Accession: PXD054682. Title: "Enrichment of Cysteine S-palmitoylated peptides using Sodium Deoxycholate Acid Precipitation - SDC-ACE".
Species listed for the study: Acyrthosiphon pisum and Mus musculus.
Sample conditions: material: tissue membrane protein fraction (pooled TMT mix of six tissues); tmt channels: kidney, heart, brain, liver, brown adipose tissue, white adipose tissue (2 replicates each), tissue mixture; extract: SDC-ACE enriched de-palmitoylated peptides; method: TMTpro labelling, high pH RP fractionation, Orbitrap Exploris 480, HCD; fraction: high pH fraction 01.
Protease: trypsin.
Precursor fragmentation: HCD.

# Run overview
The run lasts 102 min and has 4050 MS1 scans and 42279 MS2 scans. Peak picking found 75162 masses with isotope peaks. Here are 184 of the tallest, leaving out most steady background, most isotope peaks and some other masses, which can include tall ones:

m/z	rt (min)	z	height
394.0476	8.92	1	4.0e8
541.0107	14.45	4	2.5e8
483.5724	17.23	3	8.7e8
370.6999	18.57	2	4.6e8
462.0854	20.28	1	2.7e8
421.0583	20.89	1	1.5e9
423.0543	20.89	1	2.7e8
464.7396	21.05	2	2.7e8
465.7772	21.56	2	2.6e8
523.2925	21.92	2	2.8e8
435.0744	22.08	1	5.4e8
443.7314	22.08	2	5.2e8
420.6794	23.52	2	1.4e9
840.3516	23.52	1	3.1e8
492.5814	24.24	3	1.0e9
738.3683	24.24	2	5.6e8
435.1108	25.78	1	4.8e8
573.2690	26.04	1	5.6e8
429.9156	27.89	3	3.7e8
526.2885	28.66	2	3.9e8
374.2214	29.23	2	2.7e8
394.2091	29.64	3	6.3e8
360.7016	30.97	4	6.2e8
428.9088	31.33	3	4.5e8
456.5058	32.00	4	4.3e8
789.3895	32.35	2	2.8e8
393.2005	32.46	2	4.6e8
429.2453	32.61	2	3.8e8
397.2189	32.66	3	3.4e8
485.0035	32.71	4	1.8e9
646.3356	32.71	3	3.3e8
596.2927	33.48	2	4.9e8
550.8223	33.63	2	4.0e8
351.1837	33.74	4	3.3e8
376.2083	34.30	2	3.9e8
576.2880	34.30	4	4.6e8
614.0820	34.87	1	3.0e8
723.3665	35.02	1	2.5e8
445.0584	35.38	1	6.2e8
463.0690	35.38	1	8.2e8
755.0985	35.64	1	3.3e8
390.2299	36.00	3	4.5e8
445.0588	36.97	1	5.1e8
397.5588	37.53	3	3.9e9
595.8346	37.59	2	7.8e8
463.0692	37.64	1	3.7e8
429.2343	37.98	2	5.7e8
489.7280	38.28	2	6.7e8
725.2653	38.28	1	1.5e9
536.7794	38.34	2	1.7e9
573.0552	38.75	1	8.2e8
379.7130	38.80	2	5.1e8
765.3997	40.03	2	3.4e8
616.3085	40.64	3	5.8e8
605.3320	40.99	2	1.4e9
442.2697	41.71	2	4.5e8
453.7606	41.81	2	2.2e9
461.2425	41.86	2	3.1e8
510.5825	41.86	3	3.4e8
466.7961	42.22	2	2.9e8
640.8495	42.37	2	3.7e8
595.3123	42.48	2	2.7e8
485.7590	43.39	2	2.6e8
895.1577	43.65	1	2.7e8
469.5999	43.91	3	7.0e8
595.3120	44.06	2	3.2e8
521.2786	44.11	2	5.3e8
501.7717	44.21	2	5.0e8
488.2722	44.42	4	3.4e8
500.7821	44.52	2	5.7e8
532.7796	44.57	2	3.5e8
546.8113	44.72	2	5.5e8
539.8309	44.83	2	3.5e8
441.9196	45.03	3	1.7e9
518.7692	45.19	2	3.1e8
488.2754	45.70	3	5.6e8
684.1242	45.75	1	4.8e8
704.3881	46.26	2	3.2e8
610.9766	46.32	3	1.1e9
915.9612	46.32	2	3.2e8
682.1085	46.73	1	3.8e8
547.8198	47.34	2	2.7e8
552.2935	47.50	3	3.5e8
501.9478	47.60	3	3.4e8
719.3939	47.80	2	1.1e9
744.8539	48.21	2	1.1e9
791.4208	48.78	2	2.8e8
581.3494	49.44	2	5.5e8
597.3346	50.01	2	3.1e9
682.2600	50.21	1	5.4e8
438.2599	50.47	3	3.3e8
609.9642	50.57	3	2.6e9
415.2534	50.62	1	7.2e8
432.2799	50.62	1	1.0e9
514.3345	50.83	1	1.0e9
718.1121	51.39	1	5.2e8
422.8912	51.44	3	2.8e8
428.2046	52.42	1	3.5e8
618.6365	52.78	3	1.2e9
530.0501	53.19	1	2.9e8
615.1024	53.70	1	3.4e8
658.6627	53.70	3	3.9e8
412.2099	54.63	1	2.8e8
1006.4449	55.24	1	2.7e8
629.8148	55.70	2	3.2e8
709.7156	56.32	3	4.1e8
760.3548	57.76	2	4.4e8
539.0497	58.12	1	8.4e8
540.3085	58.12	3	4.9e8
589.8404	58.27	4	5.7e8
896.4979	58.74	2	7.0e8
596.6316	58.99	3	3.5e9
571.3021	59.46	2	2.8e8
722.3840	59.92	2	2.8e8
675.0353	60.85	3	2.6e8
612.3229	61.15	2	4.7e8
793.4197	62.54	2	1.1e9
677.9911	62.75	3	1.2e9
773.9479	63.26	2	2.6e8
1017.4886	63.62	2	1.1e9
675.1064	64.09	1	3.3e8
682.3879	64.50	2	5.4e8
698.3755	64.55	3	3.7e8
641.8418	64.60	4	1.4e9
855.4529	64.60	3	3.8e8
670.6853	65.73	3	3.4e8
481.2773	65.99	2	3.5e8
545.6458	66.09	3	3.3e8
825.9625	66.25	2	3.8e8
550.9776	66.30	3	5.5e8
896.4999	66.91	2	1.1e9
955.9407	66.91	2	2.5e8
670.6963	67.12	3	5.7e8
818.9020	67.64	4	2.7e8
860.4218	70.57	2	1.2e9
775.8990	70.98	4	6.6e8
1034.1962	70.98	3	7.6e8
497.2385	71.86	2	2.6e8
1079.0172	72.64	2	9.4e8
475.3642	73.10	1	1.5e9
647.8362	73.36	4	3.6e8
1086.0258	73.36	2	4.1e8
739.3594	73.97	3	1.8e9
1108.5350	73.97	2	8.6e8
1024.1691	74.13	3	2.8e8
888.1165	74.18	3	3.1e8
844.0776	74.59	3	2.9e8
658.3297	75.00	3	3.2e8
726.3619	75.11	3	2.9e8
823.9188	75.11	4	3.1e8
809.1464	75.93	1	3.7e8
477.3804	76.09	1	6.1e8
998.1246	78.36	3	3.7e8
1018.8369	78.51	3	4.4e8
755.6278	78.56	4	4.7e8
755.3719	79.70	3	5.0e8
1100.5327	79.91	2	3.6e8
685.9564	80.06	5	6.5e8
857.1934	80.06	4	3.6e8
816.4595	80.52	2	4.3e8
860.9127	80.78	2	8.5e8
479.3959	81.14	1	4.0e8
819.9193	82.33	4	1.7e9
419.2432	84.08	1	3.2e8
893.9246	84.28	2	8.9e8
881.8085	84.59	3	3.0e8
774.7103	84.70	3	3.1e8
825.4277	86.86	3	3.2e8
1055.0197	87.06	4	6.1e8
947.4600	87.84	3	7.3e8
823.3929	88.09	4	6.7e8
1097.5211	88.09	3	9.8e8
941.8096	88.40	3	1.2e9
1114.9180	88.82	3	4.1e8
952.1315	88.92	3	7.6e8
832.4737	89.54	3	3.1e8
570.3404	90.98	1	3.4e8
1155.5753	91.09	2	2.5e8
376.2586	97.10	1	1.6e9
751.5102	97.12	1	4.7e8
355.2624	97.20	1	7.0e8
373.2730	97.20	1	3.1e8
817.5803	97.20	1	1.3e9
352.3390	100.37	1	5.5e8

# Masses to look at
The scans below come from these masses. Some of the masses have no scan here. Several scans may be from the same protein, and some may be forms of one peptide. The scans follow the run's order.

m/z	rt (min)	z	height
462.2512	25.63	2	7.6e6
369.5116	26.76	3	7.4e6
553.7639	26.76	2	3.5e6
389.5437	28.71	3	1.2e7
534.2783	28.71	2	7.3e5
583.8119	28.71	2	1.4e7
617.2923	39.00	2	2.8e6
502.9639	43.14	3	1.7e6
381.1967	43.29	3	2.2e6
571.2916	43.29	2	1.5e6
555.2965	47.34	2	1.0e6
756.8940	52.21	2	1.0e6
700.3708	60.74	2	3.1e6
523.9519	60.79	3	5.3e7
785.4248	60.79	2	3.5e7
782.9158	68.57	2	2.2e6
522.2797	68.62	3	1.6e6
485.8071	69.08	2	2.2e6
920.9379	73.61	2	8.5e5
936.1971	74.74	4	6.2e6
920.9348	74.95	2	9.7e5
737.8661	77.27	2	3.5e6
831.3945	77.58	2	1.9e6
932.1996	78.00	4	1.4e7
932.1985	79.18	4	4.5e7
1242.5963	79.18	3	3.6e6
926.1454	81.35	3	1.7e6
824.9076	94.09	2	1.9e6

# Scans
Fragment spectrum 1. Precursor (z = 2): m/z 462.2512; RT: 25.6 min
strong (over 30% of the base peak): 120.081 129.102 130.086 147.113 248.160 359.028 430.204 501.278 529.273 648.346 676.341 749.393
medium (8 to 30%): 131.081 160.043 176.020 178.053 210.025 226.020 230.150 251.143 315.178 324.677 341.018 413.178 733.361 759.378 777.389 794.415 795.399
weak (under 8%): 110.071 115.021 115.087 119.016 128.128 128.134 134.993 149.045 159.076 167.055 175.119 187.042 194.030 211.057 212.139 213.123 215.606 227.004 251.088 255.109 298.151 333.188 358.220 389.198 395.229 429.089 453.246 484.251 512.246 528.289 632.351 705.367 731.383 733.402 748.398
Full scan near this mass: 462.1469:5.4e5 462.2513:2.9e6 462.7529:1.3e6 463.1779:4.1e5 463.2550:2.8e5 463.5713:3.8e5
Best match: SARDVFTK [near certain]
Annotation:
b6	676.341
a6	648.346
imm F	120.081
b5	529.273
y1-H2O	129.102
y1-NH3	130.086
b4	430.204
y1	147.113
a7	749.393
y2	248.160
a5	501.278
b7-H2O	759.378
b7	777.389
b4-NH3	413.178
a2	131.081
y2-H2O	230.150
b3	315.178
b5-NH3	512.246
prec-H2O²⁺	453.246
y6-NH3	748.398
b2	159.076
y3	395.229
b7²⁺	389.198
b4²⁺	215.606
b3-NH3	298.151

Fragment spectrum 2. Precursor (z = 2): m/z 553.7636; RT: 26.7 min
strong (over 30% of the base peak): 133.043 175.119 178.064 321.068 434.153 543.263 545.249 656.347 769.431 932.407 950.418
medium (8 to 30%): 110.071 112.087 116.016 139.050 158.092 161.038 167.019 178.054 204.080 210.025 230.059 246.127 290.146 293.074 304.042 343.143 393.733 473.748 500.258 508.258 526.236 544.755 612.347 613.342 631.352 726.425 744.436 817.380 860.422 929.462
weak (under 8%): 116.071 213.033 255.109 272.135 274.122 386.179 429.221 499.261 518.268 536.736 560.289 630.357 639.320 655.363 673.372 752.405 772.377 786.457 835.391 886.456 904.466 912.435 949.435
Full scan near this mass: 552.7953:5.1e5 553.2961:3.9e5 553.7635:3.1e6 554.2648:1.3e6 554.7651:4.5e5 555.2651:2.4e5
Best match: C(cam)C(cam)LINRDR [near certain]
Annotation:
y1	175.119
y6-NH3	769.431
y5-NH3	656.347
b2	321.068
a1	133.043
y4-NH3	543.263
b7	932.407
b3	434.153
prec-NH3²⁺	545.249
y7-NH3	929.462
imm R-NH3	112.087
y7²⁺	473.748
C(cam)L-CO internal	246.127
y2	290.146
a2	293.074
prec-H2O²⁺	544.755
y6²⁺	393.733
b6	817.380
y1-NH3	158.092
y2-H2O	272.135
C(cam)L internal	274.122
y5	673.372
INRD internal	499.261
y6	786.457
y3-NH3	429.221
y4	560.289
y5-H2O	655.363
NRD internal	386.179

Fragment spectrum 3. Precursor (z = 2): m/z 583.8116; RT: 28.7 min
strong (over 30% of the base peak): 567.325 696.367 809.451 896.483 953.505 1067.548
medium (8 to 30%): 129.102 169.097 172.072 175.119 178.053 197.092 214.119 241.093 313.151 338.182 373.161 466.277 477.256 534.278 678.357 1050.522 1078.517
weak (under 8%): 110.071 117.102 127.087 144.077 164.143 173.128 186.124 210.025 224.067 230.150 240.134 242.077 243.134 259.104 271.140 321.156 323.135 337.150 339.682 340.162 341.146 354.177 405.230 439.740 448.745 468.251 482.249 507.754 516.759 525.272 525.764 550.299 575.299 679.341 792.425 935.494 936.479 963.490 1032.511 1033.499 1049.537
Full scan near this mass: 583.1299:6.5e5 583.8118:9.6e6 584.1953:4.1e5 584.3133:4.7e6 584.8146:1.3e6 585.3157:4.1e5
Best match: VNGSLETKYR [near certain]
Annotation:
y8	953.505
y5	696.367
y6	809.451
y4	567.325
y9	1067.548
y7	896.483
y1	175.119
b2	214.119
y9-NH3	1050.522
y2	338.182
b2-NH3	197.092
y3	466.277
y9²⁺	534.278
NG internal	172.072
y8²⁺	477.256
y5-H2O	678.357
NGS-H2O internal	241.093
b3	271.140
y9-NH3²⁺	525.764
a2	186.124
y8-NH3	936.479
y8-H2O	935.494
y6²⁺	405.230
TK internal	230.150
y7²⁺	448.745
y4-NH3	550.299
NGS internal	259.104
y5-NH3	679.341
y8-H2O²⁺	468.251
NG-CO internal	144.077
y9-H2O	1049.537
y6-NH3	792.425
y5-H2O²⁺	339.682
LE internal	243.134
b4-H2O	340.162
y9-H2O²⁺	525.272
b4-NH3	341.146
prec-NH3²⁺	575.299
y7-H2O²⁺	439.740
y2-NH3	321.156

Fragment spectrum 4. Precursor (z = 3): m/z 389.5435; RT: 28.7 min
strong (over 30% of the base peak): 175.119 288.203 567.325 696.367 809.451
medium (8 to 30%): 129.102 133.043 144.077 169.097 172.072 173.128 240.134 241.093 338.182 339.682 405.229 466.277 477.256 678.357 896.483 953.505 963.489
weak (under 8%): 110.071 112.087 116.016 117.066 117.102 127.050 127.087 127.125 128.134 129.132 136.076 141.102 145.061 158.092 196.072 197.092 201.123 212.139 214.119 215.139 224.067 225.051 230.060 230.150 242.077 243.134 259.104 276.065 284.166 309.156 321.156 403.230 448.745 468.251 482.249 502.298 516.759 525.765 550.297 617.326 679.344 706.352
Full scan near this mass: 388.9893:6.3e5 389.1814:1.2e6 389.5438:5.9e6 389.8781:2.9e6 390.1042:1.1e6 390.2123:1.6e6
Same neutral mass as scan 3, in a different charge state and at about the same time. Recurring here: scan 3's y4, y5, y6, y6²⁺, y7, y7²⁺, y8 and y8²⁺.
Best match: VNGSLETKYR [near certain]
Annotation:
y5	696.367
y4	567.325
y6	809.451
y1	175.119
y2	338.182
y5-H2O	678.357
y3	466.277
y7	896.483
NG internal	172.072
SL-CO internal	173.128
y5-H2O²⁺	339.682
NGS-H2O internal	241.093
y8	953.505
y8²⁺	477.256
y6²⁺	405.229
NG-CO internal	144.077
b2-NH3	197.092
y9-NH3²⁺	525.765
TK internal	230.150
LE internal	243.134
y5-NH3	679.344
GS-H2O internal	127.050
NGS internal	259.104
y4-NH3	550.297
SL internal	201.123
LE-CO internal	215.139
y7²⁺	448.745
y4²⁺	284.166
y2-NH3	321.156
y1-NH3	158.092
b2	214.119
TK-H2O internal	212.139
GS internal	145.061
imm Y	136.076
imm R-NH3	112.087
GS-CO internal	117.066
y8-H2O²⁺	468.251

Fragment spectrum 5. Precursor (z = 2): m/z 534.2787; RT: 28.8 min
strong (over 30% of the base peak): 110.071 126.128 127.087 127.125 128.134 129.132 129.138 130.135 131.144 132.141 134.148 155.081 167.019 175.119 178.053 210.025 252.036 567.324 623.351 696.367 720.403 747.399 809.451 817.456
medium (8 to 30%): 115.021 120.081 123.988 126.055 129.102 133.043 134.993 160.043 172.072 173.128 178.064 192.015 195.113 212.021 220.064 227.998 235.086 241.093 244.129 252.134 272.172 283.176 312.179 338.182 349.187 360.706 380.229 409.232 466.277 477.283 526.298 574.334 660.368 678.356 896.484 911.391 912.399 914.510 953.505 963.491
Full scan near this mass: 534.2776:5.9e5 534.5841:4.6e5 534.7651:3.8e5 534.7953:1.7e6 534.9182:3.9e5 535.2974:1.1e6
Compared with scan 3, this peptide measures about 99.07 Da lighter. The two peak together, so the shorter may have broken off the longer in the ion source. Shared peaks include scan 3's y1, y2, y3, y4, y5, y6, y7 and y8. Shifted by that mass: that scan's b3 to 172.072 (b2 here).
Best match: NGSLETKYR [near certain]
Annotation:
y1	175.119
y5	696.367
y4	567.324
y6	809.451
b2	172.072
y7	896.484
y8	953.505
b3-H2O	241.093
y5-H2O	678.356
y2	338.182
y3	466.277

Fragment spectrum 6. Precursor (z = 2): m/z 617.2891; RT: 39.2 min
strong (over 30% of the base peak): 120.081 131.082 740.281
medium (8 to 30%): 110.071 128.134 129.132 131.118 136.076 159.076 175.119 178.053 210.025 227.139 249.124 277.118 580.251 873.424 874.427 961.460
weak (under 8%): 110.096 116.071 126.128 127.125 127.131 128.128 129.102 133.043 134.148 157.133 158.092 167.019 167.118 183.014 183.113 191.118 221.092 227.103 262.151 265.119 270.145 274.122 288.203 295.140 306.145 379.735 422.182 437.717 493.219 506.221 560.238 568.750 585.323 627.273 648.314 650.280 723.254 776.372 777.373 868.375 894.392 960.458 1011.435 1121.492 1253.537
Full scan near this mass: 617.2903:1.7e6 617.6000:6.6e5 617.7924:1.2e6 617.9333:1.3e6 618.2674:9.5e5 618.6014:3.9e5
Best match: LC(cam)SPQC(cam)AEIR [very likely]
Annotation:
y1	175.119
y7	873.424
y8	960.458
y5	648.314
imm C(cam)	133.043
y2	288.203
b2	274.122
y1-NH3	158.092
y6	776.372

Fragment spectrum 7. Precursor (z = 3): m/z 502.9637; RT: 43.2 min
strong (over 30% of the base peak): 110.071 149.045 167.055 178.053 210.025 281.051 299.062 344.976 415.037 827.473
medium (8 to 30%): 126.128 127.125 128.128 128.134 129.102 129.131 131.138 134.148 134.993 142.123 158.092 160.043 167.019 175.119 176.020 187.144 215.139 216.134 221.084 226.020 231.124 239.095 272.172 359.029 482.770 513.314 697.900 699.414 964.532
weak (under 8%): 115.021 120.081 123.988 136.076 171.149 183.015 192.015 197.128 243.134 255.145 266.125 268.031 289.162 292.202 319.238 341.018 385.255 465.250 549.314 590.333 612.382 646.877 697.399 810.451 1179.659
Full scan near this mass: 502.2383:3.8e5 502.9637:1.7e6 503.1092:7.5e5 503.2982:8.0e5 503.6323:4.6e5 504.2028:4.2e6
Best match: ITLSKHQSVQLPR [near certain]
Annotation:
imm H	110.071
y7	827.473
y6	699.414
a2	187.144
y8	964.532
y1	175.119
b2	215.139
y8²⁺	482.770
y2	272.172
y4	513.314
y1-NH3	158.092
y5	612.382
y2-NH3	255.145
y10²⁺	590.333
b2-H2O	197.128
y12²⁺	697.399
y3	385.255
y7-NH3	810.451
y10	1179.659
y11²⁺	646.877

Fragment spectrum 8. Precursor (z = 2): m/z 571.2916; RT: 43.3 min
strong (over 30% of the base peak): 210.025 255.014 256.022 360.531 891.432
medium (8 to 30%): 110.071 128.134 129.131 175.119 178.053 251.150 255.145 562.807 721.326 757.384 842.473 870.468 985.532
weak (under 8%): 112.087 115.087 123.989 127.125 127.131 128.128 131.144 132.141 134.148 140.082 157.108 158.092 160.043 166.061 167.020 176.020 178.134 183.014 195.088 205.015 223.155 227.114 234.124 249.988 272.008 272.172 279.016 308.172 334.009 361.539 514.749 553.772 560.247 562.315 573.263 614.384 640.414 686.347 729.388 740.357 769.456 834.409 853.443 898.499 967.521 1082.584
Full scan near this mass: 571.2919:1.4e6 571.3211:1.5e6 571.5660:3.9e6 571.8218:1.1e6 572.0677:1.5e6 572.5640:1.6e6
Best match: LHGISGW(diox)SPR [very likely]
Annotation:
y8	891.432
imm H	110.071
y2-NH3	255.145
b2	251.150
y6	721.326
y1	175.119
y9²⁺	514.749
y7	834.409
y2	272.172
b3	308.172
a2	223.155
y4-NH3	560.247
imm R-NH3	112.087
y1-NH3	158.092
y1-H2O	157.108

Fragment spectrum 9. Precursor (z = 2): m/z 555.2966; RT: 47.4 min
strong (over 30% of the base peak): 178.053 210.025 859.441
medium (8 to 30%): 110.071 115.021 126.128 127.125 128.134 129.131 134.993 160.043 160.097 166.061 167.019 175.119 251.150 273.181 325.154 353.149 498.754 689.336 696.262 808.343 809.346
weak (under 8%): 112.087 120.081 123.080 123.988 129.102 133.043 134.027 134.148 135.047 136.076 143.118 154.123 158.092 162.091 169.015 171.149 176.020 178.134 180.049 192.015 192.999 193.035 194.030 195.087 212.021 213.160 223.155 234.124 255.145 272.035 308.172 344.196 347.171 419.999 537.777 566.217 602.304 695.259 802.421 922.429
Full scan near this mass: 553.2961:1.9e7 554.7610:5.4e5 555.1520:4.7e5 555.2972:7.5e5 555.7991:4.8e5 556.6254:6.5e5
Compared with scan 8, this peptide measures about 31.99 Da lighter. Recurring here: that scan's b2, b3 and y1. Shifted by that mass, divided by the ion's charge: that scan's y6 to 689.336, y7 to 802.421, y8 to 859.441, y9²⁺ to 498.754.
Best match: LHGISGWSPR [near certain]
Annotation:
y8	859.441
imm H	110.071
y1	175.119
b2	251.150
y6	689.336
y9²⁺	498.754
y7	802.421
a2	223.155
b3	308.172
y2-NH3	255.145
imm R-NH3	112.087
y1-NH3	158.092
y5	602.304

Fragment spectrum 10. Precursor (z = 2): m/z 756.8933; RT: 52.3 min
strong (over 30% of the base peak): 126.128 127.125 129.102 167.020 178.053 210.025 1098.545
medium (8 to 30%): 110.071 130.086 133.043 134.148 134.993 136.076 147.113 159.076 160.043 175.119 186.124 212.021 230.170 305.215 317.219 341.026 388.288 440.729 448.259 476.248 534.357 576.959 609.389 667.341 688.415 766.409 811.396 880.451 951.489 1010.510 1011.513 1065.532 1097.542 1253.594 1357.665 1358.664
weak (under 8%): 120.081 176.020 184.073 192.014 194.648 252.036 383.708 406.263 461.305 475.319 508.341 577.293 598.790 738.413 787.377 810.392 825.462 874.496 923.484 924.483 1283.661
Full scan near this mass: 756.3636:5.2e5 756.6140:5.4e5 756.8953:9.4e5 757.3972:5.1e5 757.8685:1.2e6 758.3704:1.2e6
Best match: TGAGKSSLTNC(cam)LFR with an M+1 precursor [likely]
Annotation:
y9 13C	1098.545
y1	175.119
y8 13C	1011.513
y9	1097.542
imm C(cam)	133.043
y6 13C	811.396
b2	159.076
y8	1010.510
y6	810.392
y4-H2O	577.293
imm F	120.081
y7 13C	924.483
y7	923.484

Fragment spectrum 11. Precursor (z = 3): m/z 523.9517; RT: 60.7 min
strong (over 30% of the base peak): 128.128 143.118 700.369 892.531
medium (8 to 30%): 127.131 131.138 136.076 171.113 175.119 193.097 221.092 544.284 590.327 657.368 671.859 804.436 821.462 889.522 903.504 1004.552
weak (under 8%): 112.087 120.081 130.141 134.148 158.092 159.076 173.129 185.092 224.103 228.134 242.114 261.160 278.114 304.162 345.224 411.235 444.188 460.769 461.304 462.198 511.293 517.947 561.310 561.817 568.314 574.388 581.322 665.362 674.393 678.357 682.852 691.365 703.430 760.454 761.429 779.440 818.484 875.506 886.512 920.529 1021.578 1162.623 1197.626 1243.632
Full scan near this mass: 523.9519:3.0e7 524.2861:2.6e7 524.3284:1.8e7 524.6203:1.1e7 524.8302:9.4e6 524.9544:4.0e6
Best match: GIGYGTTVFITRER [near certain]
Annotation:
a2	143.118
y12²⁺	700.369
y10²⁺	590.327
imm Y	136.076
GY-CO internal	193.097
y6-NH3	804.436
y1	175.119
b2	171.113
y5-NH3	657.368
y6	821.462
y11²⁺	671.859
y7-NH3	903.504
GY internal	221.092
y8-NH3	1004.552
y4-NH3	544.284
y8²⁺	511.293
y7	920.529
y12-H2O²⁺	691.365
y9²⁺	561.817
y10-NH3	1162.623
b3	228.134
y10-H2O²⁺	581.322
GYG internal	278.114
y7²⁺	460.769
y5	674.393
imm R-NH3	112.087
imm F	120.081
y4	561.310
y6²⁺	411.235
FI internal	261.160
prec-H2O³⁺	517.947
y8	1021.578
y2	304.162
y1-NH3	158.092
GT internal	159.076

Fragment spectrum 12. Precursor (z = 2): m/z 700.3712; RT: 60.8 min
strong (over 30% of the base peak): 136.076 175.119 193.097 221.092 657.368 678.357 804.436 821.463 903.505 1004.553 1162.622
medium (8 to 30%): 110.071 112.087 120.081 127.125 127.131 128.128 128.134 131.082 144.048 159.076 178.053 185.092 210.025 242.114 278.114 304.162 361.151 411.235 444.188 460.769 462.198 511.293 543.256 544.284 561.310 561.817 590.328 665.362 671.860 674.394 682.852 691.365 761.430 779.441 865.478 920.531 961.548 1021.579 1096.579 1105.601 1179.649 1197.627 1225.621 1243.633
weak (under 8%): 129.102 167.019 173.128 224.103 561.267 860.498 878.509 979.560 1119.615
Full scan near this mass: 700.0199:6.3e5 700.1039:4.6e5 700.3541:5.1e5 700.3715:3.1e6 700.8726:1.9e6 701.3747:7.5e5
Compared with scan 11, this peptide measures about 170.11 Da lighter. The peaks in common include scan 11's y6²⁺, y7, y7²⁺, y8, y8²⁺, y9²⁺, y10²⁺ and y11²⁺.
Best match: GYGTTVFITRER [near certain]
Annotation:
y6-NH3	804.436
a2	193.097
y1	175.119
imm Y	136.076
y8-NH3	1004.553
y7-NH3	903.505
y6	821.463
b2	221.092
y10-NH3	1162.622
y5-NH3	657.368
prec-H2O²⁺	691.365
y10²⁺	590.328
y4-NH3	544.284
b3	278.114
a11	1197.627
y8	1021.579
y7	920.531
b11	1225.621
b5-H2O	462.198
y5	674.394
y9²⁺	561.817
y10	1179.649
y11²⁺	671.860
y8²⁺	511.293
y9-NH3	1105.601
imm F	120.081
y4	561.310
b4-H2O	361.151
y2	304.162
imm R-NH3	112.087
GT-CO internal	131.082
y7²⁺	460.769
y6²⁺	411.235
b10	1096.579
GT internal	159.076
b6-H2O	561.267

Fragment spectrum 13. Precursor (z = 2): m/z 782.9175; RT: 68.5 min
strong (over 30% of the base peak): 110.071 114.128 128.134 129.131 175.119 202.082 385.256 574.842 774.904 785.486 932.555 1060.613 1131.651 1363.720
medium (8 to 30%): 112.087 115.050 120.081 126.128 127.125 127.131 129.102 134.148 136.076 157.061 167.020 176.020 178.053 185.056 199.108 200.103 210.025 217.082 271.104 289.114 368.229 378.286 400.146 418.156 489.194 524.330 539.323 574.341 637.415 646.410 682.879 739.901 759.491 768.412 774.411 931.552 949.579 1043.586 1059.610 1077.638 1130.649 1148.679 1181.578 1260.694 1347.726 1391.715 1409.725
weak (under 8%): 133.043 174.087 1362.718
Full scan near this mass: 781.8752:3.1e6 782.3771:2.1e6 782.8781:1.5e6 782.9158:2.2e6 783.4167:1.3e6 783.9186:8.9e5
Best match: SNSEAQFFLRPLR [near certain]
Annotation:
y1	175.119
b2	202.082
y3	385.256
y7-NH3	931.552
b3	289.114
b3-H2O	271.104
y5-NH3	637.415
y4-NH3	524.330
y9²⁺	574.341
b4-H2O	400.146
y8-NH3	1059.610
imm F	120.081
y3-NH3	368.229
y9-NH3	1130.649
imm R-NH3	112.087
b2-NH3	185.056
b4	418.156
b5	489.194
a2	174.087

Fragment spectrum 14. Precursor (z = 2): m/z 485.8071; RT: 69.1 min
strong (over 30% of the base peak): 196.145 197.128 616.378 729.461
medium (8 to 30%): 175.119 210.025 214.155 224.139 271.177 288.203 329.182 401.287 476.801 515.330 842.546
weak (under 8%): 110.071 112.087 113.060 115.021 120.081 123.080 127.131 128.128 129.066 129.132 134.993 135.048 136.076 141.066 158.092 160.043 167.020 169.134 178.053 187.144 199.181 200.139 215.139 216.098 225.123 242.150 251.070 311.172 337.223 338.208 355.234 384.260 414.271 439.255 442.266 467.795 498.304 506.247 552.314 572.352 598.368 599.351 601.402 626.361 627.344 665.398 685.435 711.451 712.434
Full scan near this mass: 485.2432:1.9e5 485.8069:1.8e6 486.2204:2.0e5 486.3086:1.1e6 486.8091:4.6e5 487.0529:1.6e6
Best match: QLLTNILR [near certain]
Annotation:
y6	729.461
y5	616.378
LT-H2O internal	197.128
y1	175.119
y4	515.330
a2	214.155
b2-H2O	224.139
prec-H2O²⁺	476.801
y7	842.546
y3	401.287
y2	288.203
LTN internal	329.182
y2-NH3	271.177
y6-H2O	711.451
TN internal	216.098
y4-NH3	498.304
b2	242.150
b5-H2O	552.314
y6-NH3	712.434
y1-NH3	158.092
y5-NH3	599.351
LLTN internal	442.266
b2-NH3	225.123
LT-CO internal	187.144
LT internal	215.139
b3-H2O	337.223
b3-NH3	338.208
b6-H2O	665.398
LTN-H2O internal	311.172
b3	355.234
y5-H2O	598.368
b4-NH3	439.255
imm R-NH3	112.087
y3-NH3	384.260

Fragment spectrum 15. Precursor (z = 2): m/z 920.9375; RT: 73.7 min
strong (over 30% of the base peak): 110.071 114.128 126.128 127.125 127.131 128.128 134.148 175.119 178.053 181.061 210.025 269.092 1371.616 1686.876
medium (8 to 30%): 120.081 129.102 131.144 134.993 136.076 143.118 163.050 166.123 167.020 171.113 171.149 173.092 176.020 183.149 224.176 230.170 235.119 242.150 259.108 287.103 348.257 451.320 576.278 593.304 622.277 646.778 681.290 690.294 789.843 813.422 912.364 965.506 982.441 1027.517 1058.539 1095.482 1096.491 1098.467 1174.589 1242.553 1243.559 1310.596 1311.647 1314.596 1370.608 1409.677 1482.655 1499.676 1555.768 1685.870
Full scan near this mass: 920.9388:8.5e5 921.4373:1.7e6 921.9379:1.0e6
Best match: AVATQGAFNSWDW(diox)VTR [toss-up]
Annotation:
y1	175.119
b2	171.113
a2	143.118
imm F	120.081
y11	1370.608
y4	593.304
y4-NH3	576.278
y9	1242.553
y8	1095.482
b3	242.150

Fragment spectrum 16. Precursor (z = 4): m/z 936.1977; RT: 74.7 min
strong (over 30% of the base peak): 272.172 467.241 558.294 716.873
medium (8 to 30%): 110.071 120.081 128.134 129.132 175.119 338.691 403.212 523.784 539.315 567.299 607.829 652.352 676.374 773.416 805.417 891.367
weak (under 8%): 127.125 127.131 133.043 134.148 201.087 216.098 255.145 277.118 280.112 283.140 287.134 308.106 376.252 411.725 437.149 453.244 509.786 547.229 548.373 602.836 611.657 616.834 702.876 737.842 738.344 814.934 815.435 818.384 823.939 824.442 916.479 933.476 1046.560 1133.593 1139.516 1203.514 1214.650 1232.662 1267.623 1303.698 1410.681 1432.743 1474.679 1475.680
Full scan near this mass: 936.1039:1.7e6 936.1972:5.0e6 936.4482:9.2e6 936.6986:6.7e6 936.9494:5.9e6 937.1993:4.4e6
Best match: QSIFRNIGTGVMQIETGPAN(deam)HIFSC(cam)GADGTM(ox)KMR [long shot]; QSIFRNIGTGVMQIETGPANHIFSC(cam)GADGTM(ox)KMR with an M+1 precursor [long shot]; QSIFRNIGTGVMQIETGPANHIFSC(cam)GADGTMKM(ox)R with an M+1 precursor [long shot]
Annotation (best match):
b13²⁺	716.873
imm F	120.081
y1	175.119
imm H	110.071
b14²⁺	773.416
imm C(cam)	133.043
b2	216.098
b13	1432.743

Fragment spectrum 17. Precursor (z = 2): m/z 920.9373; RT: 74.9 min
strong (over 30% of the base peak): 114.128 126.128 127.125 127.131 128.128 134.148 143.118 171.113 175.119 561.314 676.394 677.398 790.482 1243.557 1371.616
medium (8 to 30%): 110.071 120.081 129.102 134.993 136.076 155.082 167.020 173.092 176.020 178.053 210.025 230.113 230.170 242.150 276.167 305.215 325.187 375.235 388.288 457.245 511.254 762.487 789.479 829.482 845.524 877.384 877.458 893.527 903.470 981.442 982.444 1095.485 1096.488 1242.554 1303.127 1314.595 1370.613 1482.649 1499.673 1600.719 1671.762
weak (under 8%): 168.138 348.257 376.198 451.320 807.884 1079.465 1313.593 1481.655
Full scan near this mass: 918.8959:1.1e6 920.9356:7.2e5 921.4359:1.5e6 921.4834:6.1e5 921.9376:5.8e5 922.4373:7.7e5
Best match: AVATQGAFNSW(diox)DWVTR [very likely]
Annotation:
y1	175.119
a2	143.118
b2	171.113
y4	561.314
imm F	120.081
y11	1370.613
y9	1242.554
b3	242.150
y8	1095.485
y2	276.167
y6-NH3	877.384
y12-NH3 13C	1482.649
y7	981.442
b6-NH3	511.254
b4-H2O	325.187
y3	375.235
y10	1313.593
y12-NH3	1481.655

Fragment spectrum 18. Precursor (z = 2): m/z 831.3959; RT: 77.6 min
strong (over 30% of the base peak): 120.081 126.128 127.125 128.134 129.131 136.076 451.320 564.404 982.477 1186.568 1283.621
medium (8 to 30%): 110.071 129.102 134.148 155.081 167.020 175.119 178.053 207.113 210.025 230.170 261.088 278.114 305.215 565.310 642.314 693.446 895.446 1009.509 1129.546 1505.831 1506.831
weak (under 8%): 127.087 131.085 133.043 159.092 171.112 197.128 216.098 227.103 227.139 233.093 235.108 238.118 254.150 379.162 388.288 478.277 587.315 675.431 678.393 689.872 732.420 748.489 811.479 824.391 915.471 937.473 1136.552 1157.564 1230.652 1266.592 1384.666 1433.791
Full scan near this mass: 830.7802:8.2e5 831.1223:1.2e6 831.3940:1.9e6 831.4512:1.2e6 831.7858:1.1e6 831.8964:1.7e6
Best match: YNTPGFSGC(cam)LSGVRF [very likely]
Annotation:
imm F	120.081
y12	1283.621
imm Y	136.076
y9	982.477
y11	1186.568
b2	278.114
y8	895.446
y10	1129.546
y12²⁺	642.314
y5	565.310
b2-NH3	261.088
imm C(cam)	133.043
y6	678.393
y13	1384.666
b3	379.162
y4	478.277
y12-NH3	1266.592

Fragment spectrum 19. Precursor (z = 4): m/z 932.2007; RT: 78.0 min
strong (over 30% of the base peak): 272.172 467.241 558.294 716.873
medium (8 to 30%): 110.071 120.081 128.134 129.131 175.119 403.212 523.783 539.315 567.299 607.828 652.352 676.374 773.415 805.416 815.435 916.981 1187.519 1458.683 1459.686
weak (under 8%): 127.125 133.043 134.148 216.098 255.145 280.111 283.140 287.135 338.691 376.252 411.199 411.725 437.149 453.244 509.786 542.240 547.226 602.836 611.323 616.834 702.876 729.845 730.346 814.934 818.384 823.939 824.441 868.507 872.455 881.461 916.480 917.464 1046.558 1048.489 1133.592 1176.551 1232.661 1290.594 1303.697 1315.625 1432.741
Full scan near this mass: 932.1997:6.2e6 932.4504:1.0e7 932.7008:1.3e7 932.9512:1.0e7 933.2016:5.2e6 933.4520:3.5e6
Best match: QSIFRNIGTGVMQIETGPANHIFSC(cam)GADGTMKMR with an M+1 precursor [toss-up]; QSIFRNIGTGVMQIETGPAN(deam)HIFSC(cam)GADGTMKMR [long shot]
Either deamidation, or the instrument picked a heavier isotope.
Annotation (best match):
b13²⁺	716.873
imm F	120.081
imm H	110.071
y1	175.119
b14²⁺	773.415
b17²⁺	916.981
imm C(cam)	133.043
b2	216.098
b13	1432.741

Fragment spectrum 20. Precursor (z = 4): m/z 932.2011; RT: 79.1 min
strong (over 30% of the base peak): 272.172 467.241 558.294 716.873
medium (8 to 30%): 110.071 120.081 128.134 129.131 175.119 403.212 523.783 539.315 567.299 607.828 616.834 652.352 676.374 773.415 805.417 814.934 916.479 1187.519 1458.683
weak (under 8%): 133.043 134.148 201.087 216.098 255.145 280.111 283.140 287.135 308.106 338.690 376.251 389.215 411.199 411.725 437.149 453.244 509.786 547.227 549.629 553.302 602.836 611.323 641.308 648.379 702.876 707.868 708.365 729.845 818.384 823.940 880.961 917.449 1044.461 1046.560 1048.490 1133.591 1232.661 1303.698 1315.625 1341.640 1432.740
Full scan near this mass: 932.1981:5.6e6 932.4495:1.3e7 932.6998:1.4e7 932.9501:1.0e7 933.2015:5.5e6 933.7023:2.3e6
Best match: QSIFRNIGTGVMQIETGPANHIFSC(cam)GADGTMKMR with an M+1 precursor [toss-up]
Annotation:
b13²⁺	716.873
imm F	120.081
b14²⁺	773.415
imm H	110.071
y1	175.119
imm C(cam)	133.043
b2	216.098
b13	1432.740
b13-NH3²⁺	708.365
b13-H2O²⁺	707.868

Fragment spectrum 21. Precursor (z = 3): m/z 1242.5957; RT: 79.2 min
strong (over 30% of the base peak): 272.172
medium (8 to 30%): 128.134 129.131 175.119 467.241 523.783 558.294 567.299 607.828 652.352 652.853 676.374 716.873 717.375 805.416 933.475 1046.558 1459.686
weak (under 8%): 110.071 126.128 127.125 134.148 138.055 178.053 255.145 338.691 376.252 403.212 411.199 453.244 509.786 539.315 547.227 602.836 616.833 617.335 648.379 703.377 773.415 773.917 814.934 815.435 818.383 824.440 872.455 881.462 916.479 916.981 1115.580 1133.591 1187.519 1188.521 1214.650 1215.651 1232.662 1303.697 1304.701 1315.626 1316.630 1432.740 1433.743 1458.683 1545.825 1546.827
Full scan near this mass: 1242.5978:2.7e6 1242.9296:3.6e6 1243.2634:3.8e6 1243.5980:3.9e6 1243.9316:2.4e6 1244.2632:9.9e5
Best match: QSIFRNIGTGVMQIETGPAN(deam)HIFSC(cam)GADGTMKMR [toss-up]; QSIFRNIGTGVMQIETGPANHIFSC(cam)GADGTMKMR with an M+1 precursor [long shot]
Either deamidation, or the instrument picked a heavier isotope.
Annotation (best match):
b13²⁺ 13C	717.375
b13²⁺	716.873
y1	175.119
b13 13C	1433.743
b17²⁺	916.981
b14²⁺ 13C	773.917
b13	1432.740
b14²⁺	773.415
b14 13C	1546.827
imm H	110.071
b14	1545.825

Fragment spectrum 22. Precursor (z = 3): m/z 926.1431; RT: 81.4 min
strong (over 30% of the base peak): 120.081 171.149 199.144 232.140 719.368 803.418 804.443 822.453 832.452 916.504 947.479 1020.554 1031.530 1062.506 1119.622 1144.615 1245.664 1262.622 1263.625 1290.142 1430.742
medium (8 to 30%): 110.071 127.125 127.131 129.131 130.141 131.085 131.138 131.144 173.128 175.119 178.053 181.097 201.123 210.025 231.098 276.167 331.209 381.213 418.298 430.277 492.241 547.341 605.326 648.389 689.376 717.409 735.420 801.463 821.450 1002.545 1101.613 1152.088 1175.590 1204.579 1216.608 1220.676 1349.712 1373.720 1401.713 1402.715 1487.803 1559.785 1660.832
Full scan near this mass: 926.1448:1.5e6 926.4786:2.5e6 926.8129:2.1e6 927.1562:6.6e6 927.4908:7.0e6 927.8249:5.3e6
Best match: VVFEGLRGPGTSSGGLSIDDINLSETR [near certain]
Annotation:
a2	171.149
y9	1062.506
y11 13C	1263.625
y7	832.452
y11	1262.622
b2	199.144
y8	947.479
y6	719.368
imm F	120.081
y1	175.119
y10	1175.590
y2	276.167
b15 13C	1402.715
y4	492.241
b15	1401.713
a15	1373.720
b7	801.463
y5	605.326

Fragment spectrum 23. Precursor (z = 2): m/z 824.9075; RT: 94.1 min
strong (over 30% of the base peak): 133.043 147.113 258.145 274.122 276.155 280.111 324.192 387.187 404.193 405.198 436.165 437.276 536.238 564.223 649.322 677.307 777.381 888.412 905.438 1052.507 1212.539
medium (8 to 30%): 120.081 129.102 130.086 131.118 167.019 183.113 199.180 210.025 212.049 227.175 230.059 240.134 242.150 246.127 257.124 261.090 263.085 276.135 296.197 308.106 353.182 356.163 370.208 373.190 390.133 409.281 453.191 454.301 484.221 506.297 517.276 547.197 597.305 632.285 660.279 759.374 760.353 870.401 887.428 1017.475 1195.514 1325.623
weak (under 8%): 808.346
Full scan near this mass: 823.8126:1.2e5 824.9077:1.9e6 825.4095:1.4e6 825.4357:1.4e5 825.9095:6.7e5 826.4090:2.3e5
Best match: (pyro)-QVLLC(cam)FQQLMEEK [near certain]
Annotation:
b3	324.192
y8	1052.507
y4	536.238
y9	1212.539
y5	649.322
y3-H2O	387.187
b4	437.276
y7-NH3	888.412
C(cam)F-CO internal	280.111
y2	276.155
imm C(cam)	133.043
y2-H2O	258.145
y1	147.113
y7	905.438
y6	777.381
y3	405.198
C(cam)FQ internal	436.165
C(cam)FQQ internal	564.223
FQQ internal	404.193
LC(cam) internal	274.122
y1-H2O	129.102
y6-NH3	760.353
imm F	120.081
a4	409.281
C(cam)F internal	308.106
a3	296.197
LL-CO internal	199.180
y1-NH3	130.086
y7-H2O	887.428
FQ internal	276.135
QQ internal	257.124
a2	183.113
y9-NH3	1195.514
b5	597.305
y6-H2O	759.374
FQQL internal	517.276
ME internal	261.090
y10	1325.623
QQL internal	370.208
LL internal	227.175
MEE internal	390.133
QL internal	242.150
LC(cam)-CO internal	246.127
QLM internal	373.190

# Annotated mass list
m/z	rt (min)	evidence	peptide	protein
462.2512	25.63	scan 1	SARDVFTK	Vdac1
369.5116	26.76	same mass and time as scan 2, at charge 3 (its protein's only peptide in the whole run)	C(cam)C(cam)LINRDR	Gramd4 (rests on one peptide)
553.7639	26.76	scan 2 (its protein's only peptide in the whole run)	C(cam)C(cam)LINRDR	Gramd4 (rests on one peptide)
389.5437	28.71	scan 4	VNGSLETKYR	Vdac1
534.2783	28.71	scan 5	NGSLETKYR	Vdac1
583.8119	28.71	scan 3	VNGSLETKYR	Vdac1
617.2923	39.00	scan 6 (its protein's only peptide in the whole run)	LC(cam)SPQC(cam)AEIR	Nlrp6 (rests on one peptide)
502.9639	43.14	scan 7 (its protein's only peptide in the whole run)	ITLSKHQSVQLPR	Ptbp1 (rests on one peptide)
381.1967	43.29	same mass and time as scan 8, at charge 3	LHGISGW(diox)SPR	Cntnap1
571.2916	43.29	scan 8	LHGISGW(diox)SPR	Cntnap1
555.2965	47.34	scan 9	LHGISGWSPR	Cntnap1
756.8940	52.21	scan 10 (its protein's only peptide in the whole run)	TGAGKSSLTNC(cam)LFR with an M+1 precursor (uncertain)	Abcc2, if the peptide is right (rests on one peptide)
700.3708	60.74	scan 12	GYGTTVFITRER	Mep1b
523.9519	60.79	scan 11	GIGYGTTVFITRER	Mep1b
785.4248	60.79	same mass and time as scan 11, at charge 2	GIGYGTTVFITRER	Mep1b
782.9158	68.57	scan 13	SNSEAQFFLRPLR	Cntnap1
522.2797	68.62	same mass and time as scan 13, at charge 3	SNSEAQFFLRPLR	Cntnap1
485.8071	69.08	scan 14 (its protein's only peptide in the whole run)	QLLTNILR	Abcc2 (rests on one peptide)
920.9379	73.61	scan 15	AVATQGAFNSWDW(diox)VTR (only a guess)	Cntnap1, if the peptide is right
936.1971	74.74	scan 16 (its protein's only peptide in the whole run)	QSIFRNIGTGVMQIETGPAN(deam)HIFSC(cam)GADGTM(ox)KMR (only a guess)	Dmxl1, if the peptide is right (rests on one peptide)
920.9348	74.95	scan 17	AVATQGAFNSW(diox)DWVTR	Cntnap1
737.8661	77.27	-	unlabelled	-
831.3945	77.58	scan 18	YNTPGFSGC(cam)LSGVRF	Cntnap1
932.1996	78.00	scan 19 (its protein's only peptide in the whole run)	QSIFRNIGTGVMQIETGPANHIFSC(cam)GADGTMKMR with an M+1 precursor (uncertain)	Dmxl1, if the peptide is right (rests on one peptide)
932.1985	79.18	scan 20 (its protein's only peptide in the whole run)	QSIFRNIGTGVMQIETGPANHIFSC(cam)GADGTMKMR with an M+1 precursor (only a guess)	Dmxl1, if the peptide is right (rests on one peptide)
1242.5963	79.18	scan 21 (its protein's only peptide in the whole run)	QSIFRNIGTGVMQIETGPAN(deam)HIFSC(cam)GADGTMKMR (only a guess)	Dmxl1, if the peptide is right (rests on one peptide)
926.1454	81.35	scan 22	VVFEGLRGPGTSSGGLSIDDINLSETR	Mep1b
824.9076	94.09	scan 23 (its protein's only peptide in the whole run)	(pyro)-QVLLC(cam)FQQLMEEK	Dtymk (rests on one peptide)

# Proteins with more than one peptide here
- Scans 1, 3, 4 and 5: 3 peptides of Non-selective voltage-gated ion channel VDAC1 (Vdac1, Q60932). These scans cover residues 26-33 and 67-76 of its 296 residues.
- Scans 8, 9, 13, 17 and 18: 4 peptides of Contactin-associated protein 1 (Cntnap1, O54991). These scans cover residues 56-65, 85-100, 766-778 and 1202-1216 of its 1385 residues. Scan 15 may belong here too.
- Scans 11, 12 and 22: 3 peptides of Meprin A subunit beta (Mep1b, Q61847). These scans cover residues 401-427 and 555-568 of its 704 residues.